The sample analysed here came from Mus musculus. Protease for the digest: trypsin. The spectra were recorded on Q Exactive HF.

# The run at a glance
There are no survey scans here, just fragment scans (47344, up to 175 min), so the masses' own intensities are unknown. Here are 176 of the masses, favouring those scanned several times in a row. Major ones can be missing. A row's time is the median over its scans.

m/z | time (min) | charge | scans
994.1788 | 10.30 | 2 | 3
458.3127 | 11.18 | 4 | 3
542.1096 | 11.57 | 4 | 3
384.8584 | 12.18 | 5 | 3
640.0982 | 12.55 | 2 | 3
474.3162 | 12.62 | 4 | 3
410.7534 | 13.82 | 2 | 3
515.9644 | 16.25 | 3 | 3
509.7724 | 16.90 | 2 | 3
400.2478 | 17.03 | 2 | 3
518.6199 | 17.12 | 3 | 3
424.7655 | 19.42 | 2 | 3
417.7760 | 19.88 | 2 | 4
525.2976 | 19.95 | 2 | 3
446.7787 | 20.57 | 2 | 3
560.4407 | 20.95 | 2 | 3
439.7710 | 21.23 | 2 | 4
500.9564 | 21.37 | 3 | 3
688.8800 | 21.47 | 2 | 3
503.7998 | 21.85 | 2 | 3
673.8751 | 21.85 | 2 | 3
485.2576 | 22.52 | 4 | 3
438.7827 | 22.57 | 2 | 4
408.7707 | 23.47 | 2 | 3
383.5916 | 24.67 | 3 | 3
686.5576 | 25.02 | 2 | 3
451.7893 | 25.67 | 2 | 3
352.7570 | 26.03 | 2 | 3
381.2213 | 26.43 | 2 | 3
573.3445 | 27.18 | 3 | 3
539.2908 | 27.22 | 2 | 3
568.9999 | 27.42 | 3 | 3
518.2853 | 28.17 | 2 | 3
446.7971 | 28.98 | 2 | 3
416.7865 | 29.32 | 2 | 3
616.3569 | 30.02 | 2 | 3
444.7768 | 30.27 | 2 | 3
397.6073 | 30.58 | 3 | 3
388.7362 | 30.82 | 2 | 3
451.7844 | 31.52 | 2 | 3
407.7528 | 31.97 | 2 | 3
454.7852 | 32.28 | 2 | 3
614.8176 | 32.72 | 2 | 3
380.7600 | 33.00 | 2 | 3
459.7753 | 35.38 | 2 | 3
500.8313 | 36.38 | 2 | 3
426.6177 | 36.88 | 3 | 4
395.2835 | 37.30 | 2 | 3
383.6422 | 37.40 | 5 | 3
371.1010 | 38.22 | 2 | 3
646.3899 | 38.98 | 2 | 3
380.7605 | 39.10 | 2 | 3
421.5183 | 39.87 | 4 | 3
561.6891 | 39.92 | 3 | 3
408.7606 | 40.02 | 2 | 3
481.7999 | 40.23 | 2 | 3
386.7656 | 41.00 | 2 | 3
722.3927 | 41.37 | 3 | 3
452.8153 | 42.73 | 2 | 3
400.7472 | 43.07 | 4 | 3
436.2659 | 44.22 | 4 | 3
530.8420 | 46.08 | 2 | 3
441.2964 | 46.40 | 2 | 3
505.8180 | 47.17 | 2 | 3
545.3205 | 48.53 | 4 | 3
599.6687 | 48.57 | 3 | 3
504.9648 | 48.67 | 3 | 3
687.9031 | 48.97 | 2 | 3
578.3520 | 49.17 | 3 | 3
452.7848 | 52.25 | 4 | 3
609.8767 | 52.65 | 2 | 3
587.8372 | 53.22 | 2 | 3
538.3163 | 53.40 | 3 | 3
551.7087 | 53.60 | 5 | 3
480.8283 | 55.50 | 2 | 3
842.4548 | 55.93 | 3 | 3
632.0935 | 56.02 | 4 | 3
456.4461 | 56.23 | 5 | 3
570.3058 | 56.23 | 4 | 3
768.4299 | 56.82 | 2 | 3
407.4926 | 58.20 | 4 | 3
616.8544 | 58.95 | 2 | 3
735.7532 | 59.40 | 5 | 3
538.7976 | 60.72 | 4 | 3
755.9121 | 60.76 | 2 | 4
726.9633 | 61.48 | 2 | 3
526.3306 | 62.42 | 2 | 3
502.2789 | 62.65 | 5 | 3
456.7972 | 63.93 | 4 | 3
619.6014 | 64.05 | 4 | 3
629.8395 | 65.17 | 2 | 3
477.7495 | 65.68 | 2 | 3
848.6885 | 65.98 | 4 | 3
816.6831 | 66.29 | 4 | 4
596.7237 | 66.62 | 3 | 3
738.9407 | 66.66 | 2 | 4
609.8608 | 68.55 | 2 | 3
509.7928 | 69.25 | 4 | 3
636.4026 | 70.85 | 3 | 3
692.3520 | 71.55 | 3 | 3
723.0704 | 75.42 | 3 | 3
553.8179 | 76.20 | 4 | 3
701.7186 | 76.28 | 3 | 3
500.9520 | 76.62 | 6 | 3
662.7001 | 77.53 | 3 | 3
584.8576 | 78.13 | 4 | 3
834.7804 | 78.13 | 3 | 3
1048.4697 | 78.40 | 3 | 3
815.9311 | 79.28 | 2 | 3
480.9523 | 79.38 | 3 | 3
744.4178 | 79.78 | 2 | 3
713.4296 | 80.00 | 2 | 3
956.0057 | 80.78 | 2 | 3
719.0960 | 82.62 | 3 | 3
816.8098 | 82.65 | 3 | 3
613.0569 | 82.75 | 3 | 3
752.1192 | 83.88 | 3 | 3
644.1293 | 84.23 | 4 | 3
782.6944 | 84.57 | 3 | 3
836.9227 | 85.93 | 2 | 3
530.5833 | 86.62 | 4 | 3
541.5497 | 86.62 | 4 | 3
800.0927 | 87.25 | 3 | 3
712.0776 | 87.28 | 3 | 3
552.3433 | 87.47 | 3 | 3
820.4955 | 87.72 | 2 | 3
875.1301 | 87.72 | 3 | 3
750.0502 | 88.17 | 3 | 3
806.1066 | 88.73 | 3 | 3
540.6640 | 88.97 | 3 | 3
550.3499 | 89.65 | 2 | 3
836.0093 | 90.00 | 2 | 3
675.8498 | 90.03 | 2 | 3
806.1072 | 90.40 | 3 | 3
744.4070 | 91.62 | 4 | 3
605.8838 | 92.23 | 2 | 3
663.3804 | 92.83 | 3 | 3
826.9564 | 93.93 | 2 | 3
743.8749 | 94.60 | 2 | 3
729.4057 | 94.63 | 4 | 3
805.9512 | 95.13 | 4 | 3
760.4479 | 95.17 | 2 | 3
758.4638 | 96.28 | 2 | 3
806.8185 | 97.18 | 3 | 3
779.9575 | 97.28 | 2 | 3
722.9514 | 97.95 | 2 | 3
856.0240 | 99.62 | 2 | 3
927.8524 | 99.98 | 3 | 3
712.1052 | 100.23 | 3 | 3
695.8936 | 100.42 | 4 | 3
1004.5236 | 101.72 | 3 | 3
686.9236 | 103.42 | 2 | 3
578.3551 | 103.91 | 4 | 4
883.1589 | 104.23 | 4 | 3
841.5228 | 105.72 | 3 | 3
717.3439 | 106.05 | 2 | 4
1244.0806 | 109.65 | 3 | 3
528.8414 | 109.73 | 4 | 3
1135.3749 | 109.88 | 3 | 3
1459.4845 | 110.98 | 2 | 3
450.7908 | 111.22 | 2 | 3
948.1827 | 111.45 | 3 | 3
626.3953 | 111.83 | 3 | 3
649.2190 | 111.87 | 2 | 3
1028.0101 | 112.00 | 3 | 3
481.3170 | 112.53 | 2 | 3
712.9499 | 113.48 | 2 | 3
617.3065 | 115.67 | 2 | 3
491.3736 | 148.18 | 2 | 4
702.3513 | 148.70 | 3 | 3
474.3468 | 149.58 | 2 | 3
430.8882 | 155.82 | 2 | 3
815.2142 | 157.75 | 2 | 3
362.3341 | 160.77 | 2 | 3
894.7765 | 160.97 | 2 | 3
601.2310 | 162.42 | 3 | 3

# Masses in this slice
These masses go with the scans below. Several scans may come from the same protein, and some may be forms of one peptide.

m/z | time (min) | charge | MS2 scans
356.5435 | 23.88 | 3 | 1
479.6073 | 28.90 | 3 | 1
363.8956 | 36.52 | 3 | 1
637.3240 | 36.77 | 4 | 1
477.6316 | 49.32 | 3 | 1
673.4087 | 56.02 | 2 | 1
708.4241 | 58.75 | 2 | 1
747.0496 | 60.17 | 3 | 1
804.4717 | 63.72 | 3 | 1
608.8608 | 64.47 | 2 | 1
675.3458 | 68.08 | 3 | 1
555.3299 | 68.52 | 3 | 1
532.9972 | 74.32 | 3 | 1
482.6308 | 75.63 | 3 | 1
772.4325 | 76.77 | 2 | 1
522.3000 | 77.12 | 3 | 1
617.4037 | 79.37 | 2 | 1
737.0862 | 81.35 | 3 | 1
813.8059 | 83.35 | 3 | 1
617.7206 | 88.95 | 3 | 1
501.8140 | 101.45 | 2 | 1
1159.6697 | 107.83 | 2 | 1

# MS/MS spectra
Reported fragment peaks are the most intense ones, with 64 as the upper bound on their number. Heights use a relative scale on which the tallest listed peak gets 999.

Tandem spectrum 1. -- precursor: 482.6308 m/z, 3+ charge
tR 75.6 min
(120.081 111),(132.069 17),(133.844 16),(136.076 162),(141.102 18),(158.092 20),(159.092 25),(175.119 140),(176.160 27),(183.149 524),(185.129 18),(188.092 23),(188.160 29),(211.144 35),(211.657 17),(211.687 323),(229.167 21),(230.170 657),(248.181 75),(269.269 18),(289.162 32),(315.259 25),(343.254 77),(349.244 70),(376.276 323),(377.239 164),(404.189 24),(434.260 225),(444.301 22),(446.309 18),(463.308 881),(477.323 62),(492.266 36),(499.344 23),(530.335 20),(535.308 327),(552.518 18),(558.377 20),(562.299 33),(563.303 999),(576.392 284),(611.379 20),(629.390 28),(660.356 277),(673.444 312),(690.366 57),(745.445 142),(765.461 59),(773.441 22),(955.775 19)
Peptide call: (+229.16)-FGEPIPISK(+229.16) (confident)
Protein: Fumarylacetoacetase (Fah, P35505)
Ions assigned:
(120.081 111) "imm. F",(132.069 17) "?",(133.844 16) "?",(136.076 162) "?",(141.102 18) "?",(158.092 20) "?",(159.092 25) "?",(175.119 140) "?",(176.160 27) "?",(183.149 524) "PI-CO internal",(185.129 18) "?",(188.092 23) "?",(188.160 29) "?",(211.144 35) "PI internal",(211.657 17) "?",(211.687 323) "?",(229.167 21) "?",(230.170 657) "whole tag",(248.181 75) "?",(269.269 18) "?",(289.162 32) "?",(315.259 25) "?",(343.254 77) "?",(349.244 70) "a1",(376.276 323) "y1",(377.239 164) "b1",(404.189 24) "?",(434.260 225) "b2",(444.301 22) "?",(446.309 18) "?",(463.308 881) "y2",(477.323 62) "?",(492.266 36) "?",(499.344 23) "?",(530.335 20) "?",(535.308 327) "a3",(552.518 18) "?",(558.377 20) "y3-H2O",(562.299 33) "?",(563.303 999) "b3",(576.392 284) "y3",(611.379 20) "?",(629.390 28) "?",(660.356 277) "b4",(673.444 312) "y4",(690.366 57) "?",(745.445 142) "a5",(765.461 59) "?",(773.441 22) "b5",(955.775 19) "?"

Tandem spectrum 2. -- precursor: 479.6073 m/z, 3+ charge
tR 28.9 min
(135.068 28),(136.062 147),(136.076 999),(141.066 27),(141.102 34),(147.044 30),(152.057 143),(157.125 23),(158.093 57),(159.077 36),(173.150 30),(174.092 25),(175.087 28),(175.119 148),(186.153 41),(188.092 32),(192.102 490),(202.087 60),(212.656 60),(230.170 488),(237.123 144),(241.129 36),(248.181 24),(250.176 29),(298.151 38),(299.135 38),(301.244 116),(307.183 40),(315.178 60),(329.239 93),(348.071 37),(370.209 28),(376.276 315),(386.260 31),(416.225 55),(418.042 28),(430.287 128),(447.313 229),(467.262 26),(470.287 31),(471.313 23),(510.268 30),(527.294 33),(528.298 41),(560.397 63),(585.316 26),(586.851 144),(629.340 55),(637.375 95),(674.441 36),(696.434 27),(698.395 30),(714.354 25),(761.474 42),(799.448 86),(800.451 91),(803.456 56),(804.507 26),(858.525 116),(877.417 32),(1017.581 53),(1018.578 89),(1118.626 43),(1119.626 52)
Peptide call: YTGTRPSNLAK(+229.16) (confident)
Protein: UDP-glucuronosyltransferase 1A1 (Ugt1a1, Q63886) (or a close relative)
Ions assigned:
(135.068 28) "?",(136.062 147) "?",(136.076 999) "imm. Y",(141.066 27) "TG-H2O internal",(141.102 34) "?",(147.044 30) "?",(152.057 143) "?",(157.125 23) "?",(158.093 57) "?",(159.077 36) "TG internal",(173.150 30) "?",(174.092 25) "?",(175.087 28) "?",(175.119 148) "?",(186.153 41) "?",(188.092 32) "?",(192.102 490) "?",(202.087 60) "?",(212.656 60) "?",(230.170 488) "whole tag",(237.123 144) "a2",(241.129 36) "?",(248.181 24) "?",(250.176 29) "?",(298.151 38) "?",(299.135 38) "PSN internal",(301.244 116) "?",(307.183 40) "?",(315.178 60) "GTR internal",(329.239 93) "?",(348.071 37) "?",(370.209 28) "?",(376.276 315) "y1",(386.260 31) "?",(416.225 55) "TGTR internal",(418.042 28) "?",(430.287 128) "y2-NH3",(447.313 229) "y2",(467.262 26) "?",(470.287 31) "?",(471.313 23) "?",(510.268 30) "?",(527.294 33) "?",(528.298 41) "?",(560.397 63) "y3",(585.316 26) "?",(586.851 144) "y9++",(629.340 55) "?",(637.375 95) "y10++",(674.441 36) "y4",(696.434 27) "?",(698.395 30) "?",(714.354 25) "?",(761.474 42) "y5",(799.448 86) "?",(800.451 91) "?",(803.456 56) "?",(804.507 26) "?",(858.525 116) "y6",(877.417 32) "b8",(1017.581 53) "?",(1018.578 89) "?",(1118.626 43) "?",(1119.626 52) "?"

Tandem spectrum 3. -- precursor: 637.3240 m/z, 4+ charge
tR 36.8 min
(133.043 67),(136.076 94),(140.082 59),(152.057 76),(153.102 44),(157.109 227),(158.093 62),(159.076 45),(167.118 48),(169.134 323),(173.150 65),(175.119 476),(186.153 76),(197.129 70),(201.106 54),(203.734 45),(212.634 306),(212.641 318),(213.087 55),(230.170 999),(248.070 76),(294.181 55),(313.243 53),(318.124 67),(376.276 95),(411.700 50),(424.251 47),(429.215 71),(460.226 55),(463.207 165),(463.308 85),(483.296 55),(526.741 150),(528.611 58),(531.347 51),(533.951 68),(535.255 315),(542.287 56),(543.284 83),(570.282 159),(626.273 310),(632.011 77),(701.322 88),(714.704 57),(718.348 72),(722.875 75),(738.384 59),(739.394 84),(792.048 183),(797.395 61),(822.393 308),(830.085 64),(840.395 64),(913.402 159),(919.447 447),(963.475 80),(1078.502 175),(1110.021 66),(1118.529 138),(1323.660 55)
Peptide call: RPMGQMRPDNSK(+229.16)PPVYGAC(+57.02)R (confident)
Protein: Fumarylacetoacetase (Fah, P35505)
Ions assigned:
(133.043 67) "imm. C(cam)",(136.076 94) "imm. Y",(140.082 59) "?",(152.057 76) "?",(153.102 44) "?",(157.109 227) "y1-H2O",(158.093 62) "y1-NH3",(159.076 45) "?",(167.118 48) "?",(169.134 323) "?",(173.150 65) "?",(175.119 476) "y1",(186.153 76) "?",(197.129 70) "?",(201.106 54) "?",(203.734 45) "?",(212.634 306) "?",(212.641 318) "?",(213.087 55) "?",(230.170 999) "whole tag",(248.070 76) "?",(294.181 55) "PPV internal",(313.243 53) "?",(318.124 67) "y2-NH3",(376.276 95) "?",(411.700 50) "y7++",(424.251 47) "?",(429.215 71) "b7++",(460.226 55) "y8++",(463.207 165) "y4",(463.308 85) "?",(483.296 55) "?",(526.741 150) "b9-NH3++",(528.611 58) "?",(531.347 51) "?",(533.951 68) "?",(535.255 315) "b9++",(542.287 56) "a5",(543.284 83) "b12+++",(570.282 159) "b5",(626.273 310) "y5",(632.011 77) "?",(701.322 88) "b6",(714.704 57) "?",(718.348 72) "?",(722.875 75) "?",(738.384 59) "?",(739.394 84) "y11++",(792.048 183) "?",(797.395 61) "y19+++",(822.393 308) "y7",(830.085 64) "?",(840.395 64) "b7-NH3",(913.402 159) "?",(919.447 447) "y8",(963.475 80) "?",(1078.502 175) "?",(1110.021 66) "?",(1118.529 138) "?",(1323.660 55) "?"

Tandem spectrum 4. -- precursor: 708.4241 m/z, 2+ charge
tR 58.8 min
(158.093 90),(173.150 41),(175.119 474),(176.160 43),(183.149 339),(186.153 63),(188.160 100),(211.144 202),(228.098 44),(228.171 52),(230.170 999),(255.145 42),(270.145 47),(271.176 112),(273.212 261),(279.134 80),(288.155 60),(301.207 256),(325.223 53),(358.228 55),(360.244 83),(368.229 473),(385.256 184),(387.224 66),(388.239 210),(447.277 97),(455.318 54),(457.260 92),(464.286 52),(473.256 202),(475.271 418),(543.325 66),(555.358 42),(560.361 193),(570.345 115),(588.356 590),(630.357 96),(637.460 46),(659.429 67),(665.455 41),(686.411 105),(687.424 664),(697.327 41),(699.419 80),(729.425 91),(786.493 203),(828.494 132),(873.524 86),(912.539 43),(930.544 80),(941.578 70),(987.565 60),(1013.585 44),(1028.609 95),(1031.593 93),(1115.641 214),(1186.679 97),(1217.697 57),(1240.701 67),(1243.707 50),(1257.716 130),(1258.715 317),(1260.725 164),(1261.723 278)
Peptide call: (+229.16)-ASSIVVSGTPIR (confident)
Protein: Fumarylacetoacetase (Fah, P35505)
Ions assigned:
(158.093 90) "y1-NH3",(173.150 41) "?",(175.119 474) "y1",(176.160 43) "?",(183.149 339) "PI-CO internal",(186.153 63) "?",(188.160 100) "?",(211.144 202) "PI internal",(228.098 44) "?",(228.171 52) "?",(230.170 999) "whole tag",(255.145 42) "?",(270.145 47) "SSI-H2O internal",(271.176 112) "y2-NH3",(273.212 261) "a1",(279.134 80) "?",(288.155 60) "SSI internal",(301.207 256) "b1",(325.223 53) "?",(358.228 55) "?",(360.244 83) "a2",(368.229 473) "y3-NH3",(385.256 184) "y3",(387.224 66) "SSIV internal",(388.239 210) "b2",(447.277 97) "a3",(455.318 54) "?",(457.260 92) "b3-H2O",(464.286 52) "?",(473.256 202) "?",(475.271 418) "b3",(543.325 66) "y5",(555.358 42) "?",(560.361 193) "a4",(570.345 115) "b4-H2O",(588.356 590) "b4",(630.357 96) "y6",(637.460 46) "?",(659.429 67) "a5",(665.455 41) "?",(686.411 105) "?",(687.424 664) "b5",(697.327 41) "?",(699.419 80) "parent-H2O++",(729.425 91) "y7",(786.493 203) "b6",(828.494 132) "y8",(873.524 86) "b7",(912.539 43) "b8-H2O",(930.544 80) "b8",(941.578 70) "y9",(987.565 60) "?",(1013.585 44) "b9-H2O",(1028.609 95) "y10",(1031.593 93) "b9",(1115.641 214) "y11",(1186.679 97) "?",(1217.697 57) "?",(1240.701 67) "?",(1243.707 50) "?",(1257.716 130) "?",(1258.715 317) "?",(1260.725 164) "?",(1261.723 278) "?"

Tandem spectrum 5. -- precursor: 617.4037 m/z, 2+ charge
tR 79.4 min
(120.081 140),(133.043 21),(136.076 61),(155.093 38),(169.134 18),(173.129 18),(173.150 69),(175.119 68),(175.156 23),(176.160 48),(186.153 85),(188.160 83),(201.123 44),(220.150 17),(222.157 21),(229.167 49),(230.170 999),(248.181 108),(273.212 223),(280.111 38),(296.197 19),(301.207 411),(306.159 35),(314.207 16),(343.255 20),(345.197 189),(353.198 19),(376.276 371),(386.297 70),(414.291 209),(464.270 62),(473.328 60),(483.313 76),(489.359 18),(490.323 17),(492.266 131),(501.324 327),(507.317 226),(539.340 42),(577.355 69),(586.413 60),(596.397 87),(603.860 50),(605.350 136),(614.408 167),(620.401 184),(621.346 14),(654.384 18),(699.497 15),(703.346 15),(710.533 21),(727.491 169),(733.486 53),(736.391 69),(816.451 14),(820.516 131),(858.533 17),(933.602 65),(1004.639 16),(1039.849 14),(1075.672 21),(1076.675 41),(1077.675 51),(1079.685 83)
Peptide call: (+229.16)-AISILMK(+229.16) (confident)
Protein: L-lactate dehydrogenase A chain (Ldha, P06151) (or a close relative)
Ions assigned:
(120.081 140) "?",(133.043 21) "?",(136.076 61) "?",(155.093 38) "?",(169.134 18) "?",(173.129 18) "IS-CO internal",(173.150 69) "?",(175.119 68) "?",(175.156 23) "?",(176.160 48) "?",(186.153 85) "?",(188.160 83) "?",(201.123 44) "IS internal",(220.150 17) "?",(222.157 21) "?",(229.167 49) "?",(230.170 999) "whole tag",(248.181 108) "?",(273.212 223) "a1",(280.111 38) "?",(296.197 19) "ISI-H2O internal",(301.207 411) "b1",(306.159 35) "?",(314.207 16) "ISI internal",(343.255 20) "?",(345.197 189) "?",(353.198 19) "?",(376.276 371) "y1",(386.297 70) "a2",(414.291 209) "b2",(464.270 62) "?",(473.328 60) "a3",(483.313 76) "b3-H2O",(489.359 18) "?",(490.323 17) "?",(492.266 131) "?",(501.324 327) "b3",(507.317 226) "y2",(539.340 42) "?",(577.355 69) "?",(586.413 60) "a4",(596.397 87) "b4-H2O",(603.860 50) "?",(605.350 136) "?",(614.408 167) "b4",(620.401 184) "y3",(621.346 14) "?",(654.384 18) "?",(699.497 15) "a5",(703.346 15) "?",(710.533 21) "?",(727.491 169) "b5",(733.486 53) "y4",(736.391 69) "?",(816.451 14) "?",(820.516 131) "y5",(858.533 17) "b6",(933.602 65) "y6",(1004.639 16) "?",(1039.849 14) "?",(1075.672 21) "?",(1076.675 41) "?",(1077.675 51) "?",(1079.685 83) "?"

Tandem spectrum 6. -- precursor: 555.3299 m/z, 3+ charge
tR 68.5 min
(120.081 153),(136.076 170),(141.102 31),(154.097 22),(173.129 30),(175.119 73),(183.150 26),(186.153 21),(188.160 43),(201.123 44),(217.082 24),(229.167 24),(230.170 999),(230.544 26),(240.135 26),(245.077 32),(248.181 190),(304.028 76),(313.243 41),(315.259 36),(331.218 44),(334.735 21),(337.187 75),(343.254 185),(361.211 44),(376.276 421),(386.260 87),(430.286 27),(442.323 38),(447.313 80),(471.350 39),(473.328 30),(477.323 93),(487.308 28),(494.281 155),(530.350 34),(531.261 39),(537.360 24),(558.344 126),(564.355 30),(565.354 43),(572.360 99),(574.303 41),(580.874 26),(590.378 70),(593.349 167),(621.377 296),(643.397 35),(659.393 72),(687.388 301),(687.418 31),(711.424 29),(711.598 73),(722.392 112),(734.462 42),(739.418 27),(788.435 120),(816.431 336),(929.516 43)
Peptide call: (+229.16)-LSQEEILGSTK(+229.16) isolated at M+1 (confident)
Protein: Kinesin light chain 4 (Klc4, Q9DBS5)
Ions assigned:
(120.081 153) "?",(136.076 170) "?",(141.102 31) "?",(154.097 22) "?",(173.129 30) "?",(175.119 73) "?",(183.150 26) "?",(186.153 21) "?",(188.160 43) "?",(201.123 44) "?",(217.082 24) "?",(229.167 24) "?",(230.170 999) "whole tag",(230.544 26) "?",(240.135 26) "?",(245.077 32) "?",(248.181 190) "?",(304.028 76) "?",(313.243 41) "?",(315.259 36) "a1",(331.218 44) "?",(334.735 21) "?",(337.187 75) "?",(343.254 185) "b1",(361.211 44) "?",(376.276 421) "y1",(386.260 87) "?",(430.286 27) "b2",(442.323 38) "?",(447.313 80) "?",(471.350 39) "?",(473.328 30) "?",(477.323 93) "y2",(487.308 28) "?",(494.281 155) "?",(530.350 34) "a3",(531.261 39) "?",(537.360 24) "?",(558.344 126) "b3",(564.355 30) "y3",(565.354 43) "y3 isotope",(572.360 99) "?",(574.303 41) "?",(580.874 26) "?",(590.378 70) "?",(593.349 167) "?",(621.377 296) "y4",(643.397 35) "?",(659.393 72) "a4",(687.388 301) "b4",(687.418 31) "?",(711.424 29) "?",(711.598 73) "?",(722.392 112) "?",(734.462 42) "y5",(739.418 27) "?",(788.435 120) "a5",(816.431 336) "b5",(929.516 43) "b6"

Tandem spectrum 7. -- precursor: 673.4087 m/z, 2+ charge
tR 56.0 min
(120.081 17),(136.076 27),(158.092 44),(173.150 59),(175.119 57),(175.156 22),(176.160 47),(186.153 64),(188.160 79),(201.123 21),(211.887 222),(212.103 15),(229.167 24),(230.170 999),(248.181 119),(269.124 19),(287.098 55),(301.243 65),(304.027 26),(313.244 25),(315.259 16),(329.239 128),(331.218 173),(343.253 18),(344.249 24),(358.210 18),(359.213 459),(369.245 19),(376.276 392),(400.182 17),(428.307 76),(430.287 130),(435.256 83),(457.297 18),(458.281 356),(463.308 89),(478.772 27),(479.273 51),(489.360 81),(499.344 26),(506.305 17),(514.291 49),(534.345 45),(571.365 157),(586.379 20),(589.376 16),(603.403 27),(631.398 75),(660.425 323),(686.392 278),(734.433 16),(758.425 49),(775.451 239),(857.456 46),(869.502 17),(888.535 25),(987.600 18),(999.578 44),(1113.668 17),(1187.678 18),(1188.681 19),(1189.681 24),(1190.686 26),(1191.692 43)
Peptide call: (+229.16)-EVIN(+0.98)GNIK(+229.16) (confident)
Protein: Eukaryotic translation initiation factor 3 subunit G (Eif3g, Q9Z1D1)
Ions assigned:
(120.081 17) "?",(136.076 27) "?",(158.092 44) "?",(173.150 59) "?",(175.119 57) "?",(175.156 22) "?",(176.160 47) "?",(186.153 64) "?",(188.160 79) "?",(201.123 21) "?",(211.887 222) "?",(212.103 15) "?",(229.167 24) "?",(230.170 999) "whole tag",(248.181 119) "?",(269.124 19) "?",(287.098 55) "N(+0.98)GN internal",(301.243 65) "?",(304.027 26) "?",(313.244 25) "?",(315.259 16) "?",(329.239 128) "?",(331.218 173) "a1",(343.253 18) "?",(344.249 24) "?",(358.210 18) "?",(359.213 459) "b1",(369.245 19) "?",(376.276 392) "y1",(400.182 17) "IN(+0.98)GN internal",(428.307 76) "?",(430.287 130) "a2",(435.256 83) "?",(457.297 18) "?",(458.281 356) "b2",(463.308 89) "?",(478.772 27) "?",(479.273 51) "?",(489.360 81) "y2",(499.344 26) "?",(506.305 17) "?",(514.291 49) "?",(534.345 45) "?",(571.365 157) "b3",(586.379 20) "y3-NH3",(589.376 16) "?",(603.403 27) "y3",(631.398 75) "?",(660.425 323) "y4",(686.392 278) "b4",(734.433 16) "?",(758.425 49) "y5-NH3",(775.451 239) "y5",(857.456 46) "b6",(869.502 17) "?",(888.535 25) "y6",(987.600 18) "y7",(999.578 44) "?",(1113.668 17) "?",(1187.678 18) "?",(1188.681 19) "?",(1189.681 24) "?",(1190.686 26) "?",(1191.692 43) "?"

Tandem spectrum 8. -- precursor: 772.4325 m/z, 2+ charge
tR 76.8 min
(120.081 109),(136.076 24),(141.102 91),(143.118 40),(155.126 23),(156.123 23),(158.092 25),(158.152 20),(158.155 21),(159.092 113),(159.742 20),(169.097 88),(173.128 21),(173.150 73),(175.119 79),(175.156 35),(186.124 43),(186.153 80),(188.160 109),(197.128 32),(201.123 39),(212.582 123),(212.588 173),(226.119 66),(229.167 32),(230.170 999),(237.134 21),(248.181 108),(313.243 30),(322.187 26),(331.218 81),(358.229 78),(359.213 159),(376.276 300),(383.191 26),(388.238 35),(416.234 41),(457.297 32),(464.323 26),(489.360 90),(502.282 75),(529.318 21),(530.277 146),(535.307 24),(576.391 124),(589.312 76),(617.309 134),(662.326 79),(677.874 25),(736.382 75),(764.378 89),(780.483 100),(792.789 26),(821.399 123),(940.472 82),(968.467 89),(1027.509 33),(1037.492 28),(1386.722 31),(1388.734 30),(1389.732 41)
Peptide call: (+229.16)-EGNSFGFSLK(+229.16) (confident)
Protein: Na(+)/H(+) exchange regulatory cofactor NHE-RF3 (Pdzk1, Q9JIL4)
Ions assigned:
(120.081 109) "imm. F",(136.076 24) "?",(141.102 91) "?",(143.118 40) "?",(155.126 23) "?",(156.123 23) "?",(158.092 25) "?",(158.152 20) "?",(158.155 21) "?",(159.092 113) "?",(159.742 20) "?",(169.097 88) "?",(173.128 21) "?",(173.150 73) "?",(175.119 79) "?",(175.156 35) "?",(186.124 43) "?",(186.153 80) "?",(188.160 109) "?",(197.128 32) "?",(201.123 39) "?",(212.582 123) "?",(212.588 173) "?",(226.119 66) "?",(229.167 32) "?",(230.170 999) "whole tag",(237.134 21) "?",(248.181 108) "?",(313.243 30) "?",(322.187 26) "?",(331.218 81) "a1",(358.229 78) "?",(359.213 159) "b1",(376.276 300) "y1",(383.191 26) "?",(388.238 35) "a2",(416.234 41) "b2",(457.297 32) "?",(464.323 26) "?",(489.360 90) "y2",(502.282 75) "a3",(529.318 21) "?",(530.277 146) "b3",(535.307 24) "?",(576.391 124) "y3",(589.312 76) "a4",(617.309 134) "b4",(662.326 79) "?",(677.874 25) "?",(736.382 75) "a5",(764.378 89) "b5",(780.483 100) "y5",(792.789 26) "?",(821.399 123) "b6",(940.472 82) "a7",(968.467 89) "b7",(1027.509 33) "?",(1037.492 28) "b8-H2O",(1386.722 31) "?",(1388.734 30) "?",(1389.732 41) "?"

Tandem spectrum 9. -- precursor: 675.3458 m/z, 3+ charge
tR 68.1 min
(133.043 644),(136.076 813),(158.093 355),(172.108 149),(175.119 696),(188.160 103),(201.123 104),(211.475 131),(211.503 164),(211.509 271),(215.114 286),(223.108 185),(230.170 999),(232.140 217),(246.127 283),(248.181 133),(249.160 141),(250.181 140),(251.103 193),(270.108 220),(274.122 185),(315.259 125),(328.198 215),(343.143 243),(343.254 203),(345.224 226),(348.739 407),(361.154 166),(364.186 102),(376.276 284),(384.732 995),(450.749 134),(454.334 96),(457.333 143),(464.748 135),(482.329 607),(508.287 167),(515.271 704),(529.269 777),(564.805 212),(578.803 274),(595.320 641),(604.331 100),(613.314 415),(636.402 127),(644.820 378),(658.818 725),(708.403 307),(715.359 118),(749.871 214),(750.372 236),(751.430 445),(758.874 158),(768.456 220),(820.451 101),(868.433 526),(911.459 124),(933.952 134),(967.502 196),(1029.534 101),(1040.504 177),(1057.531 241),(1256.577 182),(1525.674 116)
Peptide call: (+229.16)-LRPGDC(+57.02)EVC(+57.02)ISYLGR (confident)
Protein: Mesencephalic astrocyte-derived neurotrophic factor (Manf, Q9CXI5)
Ions assigned:
(133.043 644) "imm. C(cam)",(136.076 813) "imm. Y",(158.093 355) "y1-NH3",(172.108 149) "?",(175.119 696) "y1",(188.160 103) "?",(201.123 104) "IS internal",(211.475 131) "?",(211.503 164) "?",(211.509 271) "?",(215.114 286) "y2-NH3",(223.108 185) "SY-CO internal",(230.170 999) "whole tag",(232.140 217) "y2",(246.127 283) "C(+57.02)I-CO internal",(248.181 133) "?",(249.160 141) "?",(250.181 140) "b2++",(251.103 193) "SY internal",(270.108 220) "PGD internal",(274.122 185) "C(+57.02)I internal",(315.259 125) "a1",(328.198 215) "y3-NH3",(343.143 243) "C(+57.02)IS-H2O internal",(343.254 203) "b1",(345.224 226) "y3",(348.739 407) "?",(361.154 166) "C(+57.02)IS internal",(364.186 102) "ISY internal",(376.276 284) "?",(384.732 995) "b5++",(450.749 134) "?",(454.334 96) "?",(457.333 143) "?",(464.748 135) "b6++",(482.329 607) "b2-NH3",(508.287 167) "y4",(515.271 704) "?",(529.269 777) "b7++",(564.805 212) "?",(578.803 274) "b8++",(595.320 641) "y5",(604.331 100) "?",(613.314 415) "?",(636.402 127) "b4-NH3",(644.820 378) "?",(658.818 725) "b9++",(708.403 307) "y6",(715.359 118) "b10++",(749.871 214) "b11-H2O++",(750.372 236) "b11-H2O++ isotope",(751.430 445) "b5-NH3",(758.874 158) "b11++",(768.456 220) "b5",(820.451 101) "?",(868.433 526) "y7",(911.459 124) "b6-NH3",(933.952 134) "?",(967.502 196) "y8",(1029.534 101) "a7",(1040.504 177) "b7-NH3",(1057.531 241) "b7",(1256.577 182) "y10",(1525.674 116) "y13"

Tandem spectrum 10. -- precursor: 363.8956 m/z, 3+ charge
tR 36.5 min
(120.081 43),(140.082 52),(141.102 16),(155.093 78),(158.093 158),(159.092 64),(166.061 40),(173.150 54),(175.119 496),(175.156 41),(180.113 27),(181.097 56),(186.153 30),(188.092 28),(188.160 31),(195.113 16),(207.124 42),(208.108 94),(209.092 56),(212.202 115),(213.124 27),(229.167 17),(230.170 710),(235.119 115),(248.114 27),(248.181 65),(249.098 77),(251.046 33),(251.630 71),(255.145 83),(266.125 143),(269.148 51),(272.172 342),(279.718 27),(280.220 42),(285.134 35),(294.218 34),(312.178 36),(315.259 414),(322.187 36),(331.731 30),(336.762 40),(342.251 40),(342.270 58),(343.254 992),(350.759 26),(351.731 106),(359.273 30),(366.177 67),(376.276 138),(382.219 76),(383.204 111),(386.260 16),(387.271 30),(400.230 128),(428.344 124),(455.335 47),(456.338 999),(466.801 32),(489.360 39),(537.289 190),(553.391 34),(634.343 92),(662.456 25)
Peptide call: (+229.16)-LLPHQPR (confident)
Protein: Na(+)/H(+) exchange regulatory cofactor NHE-RF3 (Pdzk1, Q9JIL4)
Ions assigned:
(120.081 43) "?",(140.082 52) "?",(141.102 16) "?",(155.093 78) "?",(158.093 158) "y1-NH3",(159.092 64) "?",(166.061 40) "?",(173.150 54) "?",(175.119 496) "y1",(175.156 41) "?",(180.113 27) "?",(181.097 56) "?",(186.153 30) "?",(188.092 28) "?",(188.160 31) "?",(195.113 16) "?",(207.124 42) "PH-CO internal",(208.108 94) "?",(209.092 56) "?",(212.202 115) "?",(213.124 27) "?",(229.167 17) "?",(230.170 710) "whole tag",(235.119 115) "PH internal",(248.114 27) "?",(248.181 65) "?",(249.098 77) "?",(251.046 33) "?",(251.630 71) "?",(255.145 83) "y2-NH3",(266.125 143) "HQ internal",(269.148 51) "y4++",(272.172 342) "y2",(279.718 27) "?",(280.220 42) "?",(285.134 35) "?",(294.218 34) "?",(312.178 36) "?",(315.259 414) "a1",(322.187 36) "?",(331.731 30) "?",(336.762 40) "?",(342.251 40) "?",(342.270 58) "?",(343.254 992) "b1",(350.759 26) "?",(351.731 106) "?",(359.273 30) "?",(366.177 67) "?",(376.276 138) "?",(382.219 76) "y3-H2O",(383.204 111) "y3-NH3",(386.260 16) "?",(387.271 30) "?",(400.230 128) "y3",(428.344 124) "a2",(455.335 47) "?",(456.338 999) "b2",(466.801 32) "?",(489.360 39) "?",(537.289 190) "y4",(553.391 34) "b3",(634.343 92) "y5",(662.456 25) "?"

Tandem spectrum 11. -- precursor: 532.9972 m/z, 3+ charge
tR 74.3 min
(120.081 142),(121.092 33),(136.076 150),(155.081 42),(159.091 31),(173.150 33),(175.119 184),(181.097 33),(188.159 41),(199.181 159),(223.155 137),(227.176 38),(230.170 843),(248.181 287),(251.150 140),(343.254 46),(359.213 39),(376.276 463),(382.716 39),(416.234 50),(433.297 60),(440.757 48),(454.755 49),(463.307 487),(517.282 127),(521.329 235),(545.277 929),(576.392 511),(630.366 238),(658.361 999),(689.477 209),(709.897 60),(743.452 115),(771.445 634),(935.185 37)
Peptide call: (+229.16)-EGEIIHLISK(+229.16) (confident)
Protein: CD2-associated protein (Cd2ap, Q9JLQ0)
Ions assigned:
(120.081 142) "?",(121.092 33) "?",(136.076 150) "?",(155.081 42) "?",(159.091 31) "?",(173.150 33) "?",(175.119 184) "?",(181.097 33) "?",(188.159 41) "?",(199.181 159) "II-CO internal",(223.155 137) "y2-H2O++",(227.176 38) "II internal",(230.170 843) "whole tag",(248.181 287) "?",(251.150 140) "IH internal",(343.254 46) "?",(359.213 39) "b1",(376.276 463) "y1",(382.716 39) "?",(416.234 50) "b2",(433.297 60) "?",(440.757 48) "?",(454.755 49) "b6++",(463.307 487) "y2",(517.282 127) "a3",(521.329 235) "?",(545.277 929) "b3",(576.392 511) "y3",(630.366 238) "a4",(658.361 999) "b4",(689.477 209) "y4",(709.897 60) "?",(743.452 115) "a5",(771.445 634) "b5",(935.185 37) "?"

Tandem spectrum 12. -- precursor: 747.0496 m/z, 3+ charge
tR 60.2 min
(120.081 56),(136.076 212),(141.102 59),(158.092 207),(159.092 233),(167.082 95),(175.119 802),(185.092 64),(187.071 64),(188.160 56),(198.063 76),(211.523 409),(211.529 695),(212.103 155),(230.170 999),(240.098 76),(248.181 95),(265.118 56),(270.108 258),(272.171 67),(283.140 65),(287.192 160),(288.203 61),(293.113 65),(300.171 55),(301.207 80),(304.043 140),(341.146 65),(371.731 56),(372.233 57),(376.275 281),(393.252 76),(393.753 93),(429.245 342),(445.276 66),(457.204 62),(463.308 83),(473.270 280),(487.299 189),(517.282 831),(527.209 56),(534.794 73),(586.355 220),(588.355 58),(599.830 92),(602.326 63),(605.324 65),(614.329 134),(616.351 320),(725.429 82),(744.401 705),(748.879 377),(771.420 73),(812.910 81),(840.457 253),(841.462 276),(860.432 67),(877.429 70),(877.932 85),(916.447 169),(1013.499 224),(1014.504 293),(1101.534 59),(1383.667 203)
Peptide call: (+229.16)-GWLRDPNASPGDAGEQAIR (confident)
Protein: Vinculin (Vcl, Q64727)
Ions assigned:
(120.081 56) "?",(136.076 212) "?",(141.102 59) "?",(158.092 207) "y1-NH3",(159.092 233) "imm. W",(167.082 95) "?",(175.119 802) "y1",(185.092 64) "?",(187.071 64) "?",(188.160 56) "?",(198.063 76) "?",(211.523 409) "?",(211.529 695) "?",(212.103 155) "?",(230.170 999) "whole tag",(240.098 76) "?",(248.181 95) "?",(265.118 56) "?",(270.108 258) "PGD internal",(272.171 67) "?",(283.140 65) "PNA internal",(287.192 160) "b1",(288.203 61) "y2",(293.113 65) "?",(300.171 55) "?",(301.207 80) "?",(304.043 140) "?",(341.146 65) "PGDA internal",(371.731 56) "b4++",(372.233 57) "?",(376.275 281) "?",(393.252 76) "?",(393.753 93) "?",(429.245 342) "b5++",(445.276 66) "a2",(457.204 62) "?",(463.308 83) "?",(473.270 280) "b2",(487.299 189) "y4",(517.282 831) "?",(527.209 56) "PGDAGE internal",(534.794 73) "b7++",(586.355 220) "b3",(588.355 58) "?",(599.830 92) "?",(602.326 63) "?",(605.324 65) "?",(614.329 134) "?",(616.351 320) "?",(725.429 82) "b4-NH3",(744.401 705) "y7",(748.879 377) "?",(771.420 73) "?",(812.910 81) "?",(840.457 253) "b5-NH3",(841.462 276) "?",(860.432 67) "?",(877.429 70) "?",(877.932 85) "?",(916.447 169) "y9",(1013.499 224) "y10",(1014.504 293) "?",(1101.534 59) "?",(1383.667 203) "?"

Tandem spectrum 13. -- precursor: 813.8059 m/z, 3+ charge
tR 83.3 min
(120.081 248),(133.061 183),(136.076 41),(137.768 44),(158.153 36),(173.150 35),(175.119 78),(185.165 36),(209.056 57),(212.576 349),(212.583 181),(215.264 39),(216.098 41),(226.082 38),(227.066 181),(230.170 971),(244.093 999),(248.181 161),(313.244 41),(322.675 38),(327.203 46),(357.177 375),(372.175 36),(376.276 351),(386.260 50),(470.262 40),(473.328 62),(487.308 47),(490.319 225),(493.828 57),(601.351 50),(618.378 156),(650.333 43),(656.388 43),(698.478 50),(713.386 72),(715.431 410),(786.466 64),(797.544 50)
Peptide call: DQLIVDLLK(+229.16)EEQAPQNK(+229.16) (probable)
Protein: L-lactate dehydrogenase A chain (Ldha, P06151) (or a close relative)
Ions assigned:
(120.081 248) "?",(133.061 183) "?",(136.076 41) "?",(137.768 44) "?",(158.153 36) "?",(173.150 35) "?",(175.119 78) "?",(185.165 36) "?",(209.056 57) "?",(212.576 349) "?",(212.583 181) "?",(215.264 39) "?",(216.098 41) "a2",(226.082 38) "b2-H2O",(227.066 181) "b2-NH3",(230.170 971) "whole tag",(244.093 999) "b2",(248.181 161) "?",(313.244 41) "?",(322.675 38) "?",(327.203 46) "?",(357.177 375) "b3",(372.175 36) "?",(376.276 351) "y1",(386.260 50) "?",(470.262 40) "b4",(473.328 62) "?",(487.308 47) "K(+229.16)E internal",(490.319 225) "y2",(493.828 57) "?",(601.351 50) "y3-NH3",(618.378 156) "y3",(650.333 43) "?",(656.388 43) "?",(698.478 50) "?",(713.386 72) "?",(715.431 410) "y4",(786.466 64) "y5",(797.544 50) "?"

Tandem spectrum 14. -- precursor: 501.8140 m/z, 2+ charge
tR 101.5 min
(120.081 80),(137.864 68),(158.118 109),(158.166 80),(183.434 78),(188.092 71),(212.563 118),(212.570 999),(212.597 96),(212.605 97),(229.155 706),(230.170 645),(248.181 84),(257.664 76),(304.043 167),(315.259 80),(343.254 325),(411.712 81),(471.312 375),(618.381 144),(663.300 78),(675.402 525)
Peptide call: (+229.16)-IQFGVPL (confident)
Protein: Glutaryl-CoA dehydrogenase, mitochondrial (Gcdh, Q60759)
Ions assigned:
(120.081 80) "imm. F",(137.864 68) "?",(158.118 109) "?",(158.166 80) "?",(183.434 78) "?",(188.092 71) "?",(212.563 118) "?",(212.570 999) "?",(212.597 96) "?",(212.605 97) "?",(229.155 706) "y2",(230.170 645) "whole tag",(248.181 84) "?",(257.664 76) "?",(304.043 167) "?",(315.259 80) "a1",(343.254 325) "b1",(411.712 81) "?",(471.312 375) "b2",(618.381 144) "b3",(663.300 78) "?",(675.402 525) "b4"

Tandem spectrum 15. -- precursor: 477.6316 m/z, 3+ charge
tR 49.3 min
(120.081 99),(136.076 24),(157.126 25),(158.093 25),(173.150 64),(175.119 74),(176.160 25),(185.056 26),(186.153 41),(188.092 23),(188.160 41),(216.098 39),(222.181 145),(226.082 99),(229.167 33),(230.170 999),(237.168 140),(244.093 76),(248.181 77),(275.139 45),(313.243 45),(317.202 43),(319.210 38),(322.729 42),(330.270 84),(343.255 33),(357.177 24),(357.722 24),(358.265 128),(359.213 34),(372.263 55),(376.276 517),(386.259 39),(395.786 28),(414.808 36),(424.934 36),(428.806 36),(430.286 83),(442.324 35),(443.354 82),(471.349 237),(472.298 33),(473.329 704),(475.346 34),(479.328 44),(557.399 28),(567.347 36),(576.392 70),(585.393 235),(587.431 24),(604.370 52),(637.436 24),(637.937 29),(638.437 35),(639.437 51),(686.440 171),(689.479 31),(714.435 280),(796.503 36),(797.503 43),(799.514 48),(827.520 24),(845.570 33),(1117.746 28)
Peptide call: K(+229.16)INELMPK(+229.16) (probable)
Protein: Mesencephalic astrocyte-derived neurotrophic factor (Manf, Q9CXI5)
Ions assigned:
(120.081 99) "?",(136.076 24) "?",(157.126 25) "?",(158.093 25) "?",(173.150 64) "?",(175.119 74) "?",(176.160 25) "?",(185.056 26) "?",(186.153 41) "?",(188.092 23) "?",(188.160 41) "?",(216.098 39) "NE-CO internal",(222.181 145) "?",(226.082 99) "NE-H2O internal",(229.167 33) "?",(230.170 999) "whole tag",(237.168 140) "y2++",(244.093 76) "NE internal",(248.181 77) "?",(275.139 45) "?",(313.243 45) "?",(317.202 43) "?",(319.210 38) "?",(322.729 42) "?",(330.270 84) "a1",(343.255 33) "?",(357.177 24) "INE internal",(357.722 24) "b4++",(358.265 128) "y1-H2O",(359.213 34) "?",(372.263 55) "?",(376.276 517) "y1",(386.259 39) "?",(395.786 28) "?",(414.808 36) "?",(424.934 36) "?",(428.806 36) "?",(430.286 83) "?",(442.324 35) "?",(443.354 82) "a2",(471.349 237) "b2",(472.298 33) "?",(473.329 704) "y2",(475.346 34) "?",(479.328 44) "?",(557.399 28) "a3",(567.347 36) "?",(576.392 70) "?",(585.393 235) "b3",(587.431 24) "?",(604.370 52) "y3",(637.436 24) "?",(637.937 29) "?",(638.437 35) "?",(639.437 51) "?",(686.440 171) "a4",(689.479 31) "?",(714.435 280) "b4",(796.503 36) "?",(797.503 43) "?",(799.514 48) "?",(827.520 24) "b5",(845.570 33) "?",(1117.746 28) "?"

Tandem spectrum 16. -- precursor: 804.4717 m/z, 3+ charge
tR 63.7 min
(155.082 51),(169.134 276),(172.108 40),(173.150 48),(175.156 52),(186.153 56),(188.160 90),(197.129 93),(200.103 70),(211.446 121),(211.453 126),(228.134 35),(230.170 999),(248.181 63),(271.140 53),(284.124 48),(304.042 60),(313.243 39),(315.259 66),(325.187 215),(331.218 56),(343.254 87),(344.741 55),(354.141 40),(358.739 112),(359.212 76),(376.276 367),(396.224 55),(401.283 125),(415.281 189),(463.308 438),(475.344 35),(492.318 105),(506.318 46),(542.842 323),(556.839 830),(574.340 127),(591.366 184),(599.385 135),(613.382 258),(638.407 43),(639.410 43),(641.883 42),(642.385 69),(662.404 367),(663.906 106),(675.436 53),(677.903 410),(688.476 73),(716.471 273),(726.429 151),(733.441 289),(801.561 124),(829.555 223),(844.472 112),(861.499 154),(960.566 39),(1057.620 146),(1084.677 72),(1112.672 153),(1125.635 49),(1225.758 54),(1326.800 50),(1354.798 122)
Peptide call: (+229.16)-EK(+229.16)LPGELEPVQAAQSK(+229.16) (confident)
Protein: Eukaryotic translation initiation factor 3 subunit G (Eif3g, Q9Z1D1)
Ions assigned:
(155.082 51) "PG internal",(169.134 276) "PV-CO internal",(172.108 40) "QA-CO internal",(173.150 48) "?",(175.156 52) "?",(186.153 56) "?",(188.160 90) "?",(197.129 93) "PV internal",(200.103 70) "QA internal",(211.446 121) "?",(211.453 126) "?",(228.134 35) "VQ internal",(230.170 999) "whole tag",(248.181 63) "?",(271.140 53) "QAA internal",(284.124 48) "PGE internal",(304.042 60) "?",(313.243 39) "?",(315.259 66) "?",(325.187 215) "PVQ internal",(331.218 56) "a1",(343.254 87) "?",(344.741 55) "?",(354.141 40) "?",(358.739 112) "b2++",(359.212 76) "b1",(376.276 367) "y1",(396.224 55) "PVQA internal",(401.283 125) "?",(415.281 189) "b3++",(463.308 438) "y2",(475.344 35) "?",(492.318 105) "b5++",(506.318 46) "?",(542.842 323) "?",(556.839 830) "b6++",(574.340 127) "y3-NH3",(591.366 184) "y3",(599.385 135) "?",(613.382 258) "b7++",(638.407 43) "?",(639.410 43) "?",(641.883 42) "?",(642.385 69) "?",(662.404 367) "y4",(663.906 106) "?",(675.436 53) "?",(677.903 410) "b8++",(688.476 73) "a2",(716.471 273) "b2",(726.429 151) "b9++",(733.441 289) "y5",(801.561 124) "a3",(829.555 223) "b3",(844.472 112) "y6-NH3",(861.499 154) "y6",(960.566 39) "y7",(1057.620 146) "y8",(1084.677 72) "a6",(1112.672 153) "b6",(1125.635 49) "?",(1225.758 54) "b7",(1326.800 50) "a8",(1354.798 122) "b8"

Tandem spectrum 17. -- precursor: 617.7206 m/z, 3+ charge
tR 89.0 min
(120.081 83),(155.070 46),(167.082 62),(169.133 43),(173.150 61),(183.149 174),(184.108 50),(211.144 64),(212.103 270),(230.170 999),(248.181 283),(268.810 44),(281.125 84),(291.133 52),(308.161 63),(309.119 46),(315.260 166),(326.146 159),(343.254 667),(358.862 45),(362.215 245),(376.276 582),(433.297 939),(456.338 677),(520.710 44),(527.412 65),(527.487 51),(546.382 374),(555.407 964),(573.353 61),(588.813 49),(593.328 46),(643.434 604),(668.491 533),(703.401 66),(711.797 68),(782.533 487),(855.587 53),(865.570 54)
Peptide call: (+229.16)-ILVLNTPNNPLGK(+229.16) (confident)
Protein: Kynurenine--oxoglutarate transaminase 1 (Kyat1, Q8BTY1)
Ions assigned:
(120.081 83) "?",(155.070 46) "?",(167.082 62) "?",(169.133 43) "?",(173.150 61) "?",(183.149 174) "PL-CO internal",(184.108 50) "PN-CO internal",(211.144 64) "PL internal",(212.103 270) "PN internal",(230.170 999) "whole tag",(248.181 283) "?",(268.810 44) "?",(281.125 84) "?",(291.133 52) "?",(308.161 63) "?",(309.119 46) "?",(315.260 166) "a1",(326.146 159) "PNN internal",(343.254 667) "b1",(358.862 45) "?",(362.215 245) "?",(376.276 582) "y1",(433.297 939) "y2",(456.338 677) "b2",(520.710 44) "?",(527.412 65) "a3",(527.487 51) "?",(546.382 374) "y3",(555.407 964) "b3",(573.353 61) "?",(588.813 49) "?",(593.328 46) "?",(643.434 604) "y4",(668.491 533) "b4",(703.401 66) "?",(711.797 68) "?",(782.533 487) "b5",(855.587 53) "?",(865.570 54) "b6-H2O"

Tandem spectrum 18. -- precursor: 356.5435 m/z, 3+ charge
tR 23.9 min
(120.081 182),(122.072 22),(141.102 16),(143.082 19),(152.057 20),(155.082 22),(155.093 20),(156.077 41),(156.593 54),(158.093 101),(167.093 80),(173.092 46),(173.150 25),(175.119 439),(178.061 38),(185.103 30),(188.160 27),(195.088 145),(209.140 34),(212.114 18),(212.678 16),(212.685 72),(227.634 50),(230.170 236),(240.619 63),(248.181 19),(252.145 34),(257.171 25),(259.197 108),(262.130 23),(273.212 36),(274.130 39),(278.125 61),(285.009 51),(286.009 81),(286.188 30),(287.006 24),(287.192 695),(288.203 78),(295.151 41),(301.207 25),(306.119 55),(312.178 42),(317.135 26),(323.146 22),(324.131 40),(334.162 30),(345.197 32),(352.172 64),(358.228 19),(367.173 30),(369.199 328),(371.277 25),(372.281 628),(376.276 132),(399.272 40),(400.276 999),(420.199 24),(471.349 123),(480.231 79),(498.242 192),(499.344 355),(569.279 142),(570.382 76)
Peptide call: (+229.16)-GLVAEGHR (confident)
Protein: Vinculin (Vcl, Q64727)
Ions assigned:
(120.081 182) "?",(122.072 22) "?",(141.102 16) "?",(143.082 19) "?",(152.057 20) "?",(155.082 22) "?",(155.093 20) "?",(156.077 41) "?",(156.593 54) "y2++",(158.093 101) "y1-NH3",(167.093 80) "GH-CO internal",(173.092 46) "?",(173.150 25) "?",(175.119 439) "y1",(178.061 38) "?",(185.103 30) "y3++",(188.160 27) "?",(195.088 145) "GH internal",(209.140 34) "?",(212.114 18) "?",(212.678 16) "?",(212.685 72) "?",(227.634 50) "?",(230.170 236) "whole tag",(240.619 63) "y4-H2O++",(248.181 19) "?",(252.145 34) "?",(257.171 25) "?",(259.197 108) "a1",(262.130 23) "?",(273.212 36) "?",(274.130 39) "?",(278.125 61) "?",(285.009 51) "?",(286.009 81) "?",(286.188 30) "?",(287.006 24) "?",(287.192 695) "b1",(288.203 78) "?",(295.151 41) "y2-NH3",(301.207 25) "?",(306.119 55) "EGH-H2O internal",(312.178 42) "y2",(317.135 26) "?",(323.146 22) "?",(324.131 40) "EGH internal",(334.162 30) "?",(345.197 32) "?",(352.172 64) "y3-NH3",(358.228 19) "?",(367.173 30) "?",(369.199 328) "y3",(371.277 25) "?",(372.281 628) "a2",(376.276 132) "?",(399.272 40) "?",(400.276 999) "b2",(420.199 24) "?",(471.349 123) "a3",(480.231 79) "y4-H2O",(498.242 192) "y4",(499.344 355) "b3",(569.279 142) "y5",(570.382 76) "b4"

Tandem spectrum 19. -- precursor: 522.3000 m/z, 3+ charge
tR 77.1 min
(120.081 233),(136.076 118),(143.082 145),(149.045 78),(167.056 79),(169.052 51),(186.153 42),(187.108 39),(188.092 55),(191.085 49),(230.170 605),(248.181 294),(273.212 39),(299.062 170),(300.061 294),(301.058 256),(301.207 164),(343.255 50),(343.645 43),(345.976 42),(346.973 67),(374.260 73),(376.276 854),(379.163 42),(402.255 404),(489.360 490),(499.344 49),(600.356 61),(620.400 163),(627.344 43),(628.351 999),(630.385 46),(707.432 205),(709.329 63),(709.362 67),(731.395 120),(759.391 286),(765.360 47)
Peptide call: (+229.16)-ATPEMVSMLK(+229.16) (confident)
Protein: Glutaryl-CoA dehydrogenase, mitochondrial (Gcdh, Q60759)
Ions assigned:
(120.081 233) "?",(136.076 118) "?",(143.082 145) "?",(149.045 78) "?",(167.056 79) "?",(169.052 51) "?",(186.153 42) "?",(187.108 39) "VS internal",(188.092 55) "?",(191.085 49) "?",(230.170 605) "whole tag",(248.181 294) "?",(273.212 39) "a1",(299.062 170) "?",(300.061 294) "?",(301.058 256) "?",(301.207 164) "b1",(343.255 50) "?",(343.645 43) "?",(345.976 42) "?",(346.973 67) "?",(374.260 73) "a2",(376.276 854) "y1",(379.163 42) "?",(402.255 404) "b2",(489.360 490) "y2",(499.344 49) "?",(600.356 61) "a4",(620.400 163) "y3",(627.344 43) "?",(628.351 999) "b4",(630.385 46) "?",(707.432 205) "y4",(709.329 63) "?",(709.362 67) "?",(731.395 120) "a5",(759.391 286) "b5",(765.360 47) "?"

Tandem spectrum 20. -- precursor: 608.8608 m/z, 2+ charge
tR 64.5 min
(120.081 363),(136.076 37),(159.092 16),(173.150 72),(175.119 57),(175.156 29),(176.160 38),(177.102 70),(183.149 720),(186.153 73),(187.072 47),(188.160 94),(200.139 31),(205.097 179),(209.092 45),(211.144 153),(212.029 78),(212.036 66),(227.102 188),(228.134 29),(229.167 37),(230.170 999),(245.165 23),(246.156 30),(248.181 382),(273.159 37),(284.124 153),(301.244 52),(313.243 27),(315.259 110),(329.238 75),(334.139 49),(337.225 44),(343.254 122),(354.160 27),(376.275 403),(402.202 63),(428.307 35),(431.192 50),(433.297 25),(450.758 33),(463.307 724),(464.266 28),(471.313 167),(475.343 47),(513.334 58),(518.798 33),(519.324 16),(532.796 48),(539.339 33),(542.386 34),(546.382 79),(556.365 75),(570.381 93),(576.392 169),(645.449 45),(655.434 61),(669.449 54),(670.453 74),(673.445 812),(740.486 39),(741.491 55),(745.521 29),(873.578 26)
Against scan 1, this peptide measures about 229.16 Da lighter. Shared peaks include that scan's y1, y2, y3 and y4. Moved by the same mass: scan 1's b2 to 205.097, b3 to 334.139, b4 to 431.192.
Peptide call: FGEPIPISK(+229.16) (confident)
Protein: Fumarylacetoacetase (Fah, P35505)
Ions assigned:
(120.081 363) "imm. F",(136.076 37) "?",(159.092 16) "?",(173.150 72) "?",(175.119 57) "?",(175.156 29) "?",(176.160 38) "?",(177.102 70) "a2",(183.149 720) "?",(186.153 73) "?",(187.072 47) "?",(188.160 94) "?",(200.139 31) "?",(205.097 179) "b2",(209.092 45) "?",(211.144 153) "?",(212.029 78) "?",(212.036 66) "?",(227.102 188) "?",(228.134 29) "?",(229.167 37) "?",(230.170 999) "whole tag",(245.165 23) "?",(246.156 30) "?",(248.181 382) "?",(273.159 37) "?",(284.124 153) "GEP internal",(301.244 52) "?",(313.243 27) "?",(315.259 110) "?",(329.238 75) "?",(334.139 49) "b3",(337.225 44) "y4++",(343.254 122) "?",(354.160 27) "?",(376.275 403) "y1",(402.202 63) "?",(428.307 35) "?",(431.192 50) "b4",(433.297 25) "?",(450.758 33) "?",(463.307 724) "y2",(464.266 28) "?",(471.313 167) "?",(475.343 47) "?",(513.334 58) "?",(518.798 33) "?",(519.324 16) "?",(532.796 48) "?",(539.339 33) "?",(542.386 34) "?",(546.382 79) "?",(556.365 75) "?",(570.381 93) "?",(576.392 169) "y3",(645.449 45) "?",(655.434 61) "y4-H2O",(669.449 54) "?",(670.453 74) "?",(673.445 812) "y4",(740.486 39) "?",(741.491 55) "?",(745.521 29) "?",(873.578 26) "?"

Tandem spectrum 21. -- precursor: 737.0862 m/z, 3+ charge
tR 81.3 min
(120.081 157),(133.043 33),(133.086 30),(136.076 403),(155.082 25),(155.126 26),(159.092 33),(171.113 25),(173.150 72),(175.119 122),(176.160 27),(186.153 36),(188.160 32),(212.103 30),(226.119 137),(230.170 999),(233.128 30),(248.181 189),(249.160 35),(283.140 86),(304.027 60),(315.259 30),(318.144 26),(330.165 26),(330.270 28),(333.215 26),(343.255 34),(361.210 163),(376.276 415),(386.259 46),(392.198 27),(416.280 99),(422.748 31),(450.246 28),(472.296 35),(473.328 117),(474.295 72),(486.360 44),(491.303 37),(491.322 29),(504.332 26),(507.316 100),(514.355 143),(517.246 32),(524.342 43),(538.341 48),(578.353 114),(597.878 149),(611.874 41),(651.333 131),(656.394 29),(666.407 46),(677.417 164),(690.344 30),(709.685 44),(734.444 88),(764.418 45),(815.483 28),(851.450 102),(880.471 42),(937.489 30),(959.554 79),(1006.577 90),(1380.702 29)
Peptide call: (+229.16)-KGVYLTDIMPQGVAMK(+229.16) (possible) or K(+229.16)GVYLTDIMPQGVAMK(+229.16) (possible)
Protein: Na(+)/H(+) exchange regulatory cofactor NHE-RF3 (Pdzk1, Q9JIL4), if the peptide is right
Ions assigned for the first candidate:
(120.081 157) "?",(133.043 33) "?",(133.086 30) "?",(136.076 403) "imm. Y",(155.082 25) "?",(155.126 26) "?",(159.092 33) "?",(171.113 25) "?",(173.150 72) "?",(175.119 122) "?",(176.160 27) "?",(186.153 36) "?",(188.160 32) "?",(212.103 30) "?",(226.119 137) "?",(230.170 999) "whole tag",(233.128 30) "?",(248.181 189) "?",(249.160 35) "?",(283.140 86) "PQG internal",(304.027 60) "?",(315.259 30) "?",(318.144 26) "?",(330.165 26) "LTD internal",(330.270 28) "a1",(333.215 26) "?",(343.255 34) "?",(361.210 163) "?",(376.276 415) "y1",(386.259 46) "?",(392.198 27) "?",(416.280 99) "?",(422.748 31) "?",(450.246 28) "?",(472.296 35) "?",(473.328 117) "?",(474.295 72) "?",(486.360 44) "a3",(491.303 37) "?",(491.322 29) "?",(504.332 26) "?",(507.316 100) "y2",(514.355 143) "b3",(517.246 32) "?",(524.342 43) "?",(538.341 48) "?",(578.353 114) "y3",(597.878 149) "?",(611.874 41) "?",(651.333 131) "?",(656.394 29) "?",(666.407 46) "?",(677.417 164) "b4",(690.344 30) "?",(709.685 44) "?",(734.444 88) "y5",(764.418 45) "?",(815.483 28) "?",(851.450 102) "?",(880.471 42) "?",(937.489 30) "?",(959.554 79) "y7",(1006.577 90) "b7",(1380.702 29) "?"

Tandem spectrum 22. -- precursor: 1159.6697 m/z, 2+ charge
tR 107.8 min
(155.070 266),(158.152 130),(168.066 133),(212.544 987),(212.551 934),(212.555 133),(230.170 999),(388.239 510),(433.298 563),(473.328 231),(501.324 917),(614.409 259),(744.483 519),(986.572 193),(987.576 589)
Peptide call: no confident match

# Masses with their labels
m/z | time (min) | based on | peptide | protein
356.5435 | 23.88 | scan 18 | (+229.16)-GLVAEGHR | Vcl
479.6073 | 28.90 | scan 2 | YTGTRPSNLAK(+229.16) | Ugt1a1 (or a close relative)
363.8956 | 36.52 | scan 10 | (+229.16)-LLPHQPR | Pdzk1
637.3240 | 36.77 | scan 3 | RPMGQMRPDNSK(+229.16)PPVYGAC(+57.02)R | Fah
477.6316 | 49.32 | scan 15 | K(+229.16)INELMPK(+229.16) | Manf
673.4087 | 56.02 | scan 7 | (+229.16)-EVIN(+0.98)GNIK(+229.16) | Eif3g
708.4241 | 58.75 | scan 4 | (+229.16)-ASSIVVSGTPIR | Fah
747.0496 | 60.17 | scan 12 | (+229.16)-GWLRDPNASPGDAGEQAIR | Vcl
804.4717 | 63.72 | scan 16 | (+229.16)-EK(+229.16)LPGELEPVQAAQSK(+229.16) | Eif3g
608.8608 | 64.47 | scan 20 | FGEPIPISK(+229.16) | Fah
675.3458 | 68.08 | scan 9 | (+229.16)-LRPGDC(+57.02)EVC(+57.02)ISYLGR | Manf
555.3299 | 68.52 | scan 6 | (+229.16)-LSQEEILGSTK(+229.16) isolated at M+1 | Klc4
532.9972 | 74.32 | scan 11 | (+229.16)-EGEIIHLISK(+229.16) | Cd2ap
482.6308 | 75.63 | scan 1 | (+229.16)-FGEPIPISK(+229.16) | Fah
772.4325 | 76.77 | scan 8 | (+229.16)-EGNSFGFSLK(+229.16) | Pdzk1
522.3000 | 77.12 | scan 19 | (+229.16)-ATPEMVSMLK(+229.16) | Gcdh
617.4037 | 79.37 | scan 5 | (+229.16)-AISILMK(+229.16) | Ldha (or a close relative)
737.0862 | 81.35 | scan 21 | (+229.16)-KGVYLTDIMPQGVAMK(+229.16) (only a guess) | Pdzk1, if the peptide is right
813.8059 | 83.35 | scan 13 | DQLIVDLLK(+229.16)EEQAPQNK(+229.16) | Ldha (or a close relative)
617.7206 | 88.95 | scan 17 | (+229.16)-ILVLNTPNNPLGK(+229.16) | Kyat1
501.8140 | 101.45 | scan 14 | (+229.16)-IQFGVPL | Gcdh
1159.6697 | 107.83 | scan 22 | unassigned | -

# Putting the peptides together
- Scans 1, 3, 4 and 20: 3 peptides of Fumarylacetoacetase (Fah, P35505). These scans cover residues 163-194 and 212-220 of its 419 residues.
- Scans 5 and 13: 2 peptides of L-lactate dehydrogenase A chain (Ldha, P06151). These scans cover residues 6-22 and 36-42 of its 332 residues. Each could also come from a close relative.
- Scans 7 and 16: 2 peptides of Eukaryotic translation initiation factor 3 subunit G (Eif3g, Q9Z1D1). These scans cover residues 58-65 and 194-209 of its 320 residues.
- Scans 8 and 10: 2 peptides of Na(+)/H(+) exchange regulatory cofactor NHE-RF3 (Pdzk1, Q9JIL4). These scans cover residues 141-150 and 236-242 of its 519 residues. Scan 21 may belong here too.
- Scans 9 and 15: 2 peptides of Mesencephalic astrocyte-derived neurotrophic factor (Manf, Q9CXI5). These scans cover residues 22-36 and 160-167 of its 179 residues.
- Scans 12 and 18: 2 peptides of Vinculin (Vcl, Q64727). These scans cover residues 282-300 and 521-528 of its 1066 residues.
- Scans 14 and 19: 2 peptides of Glutaryl-CoA dehydrogenase, mitochondrial (Gcdh, Q60759). These scans cover residues 320-326 and 362-371 of its 438 residues.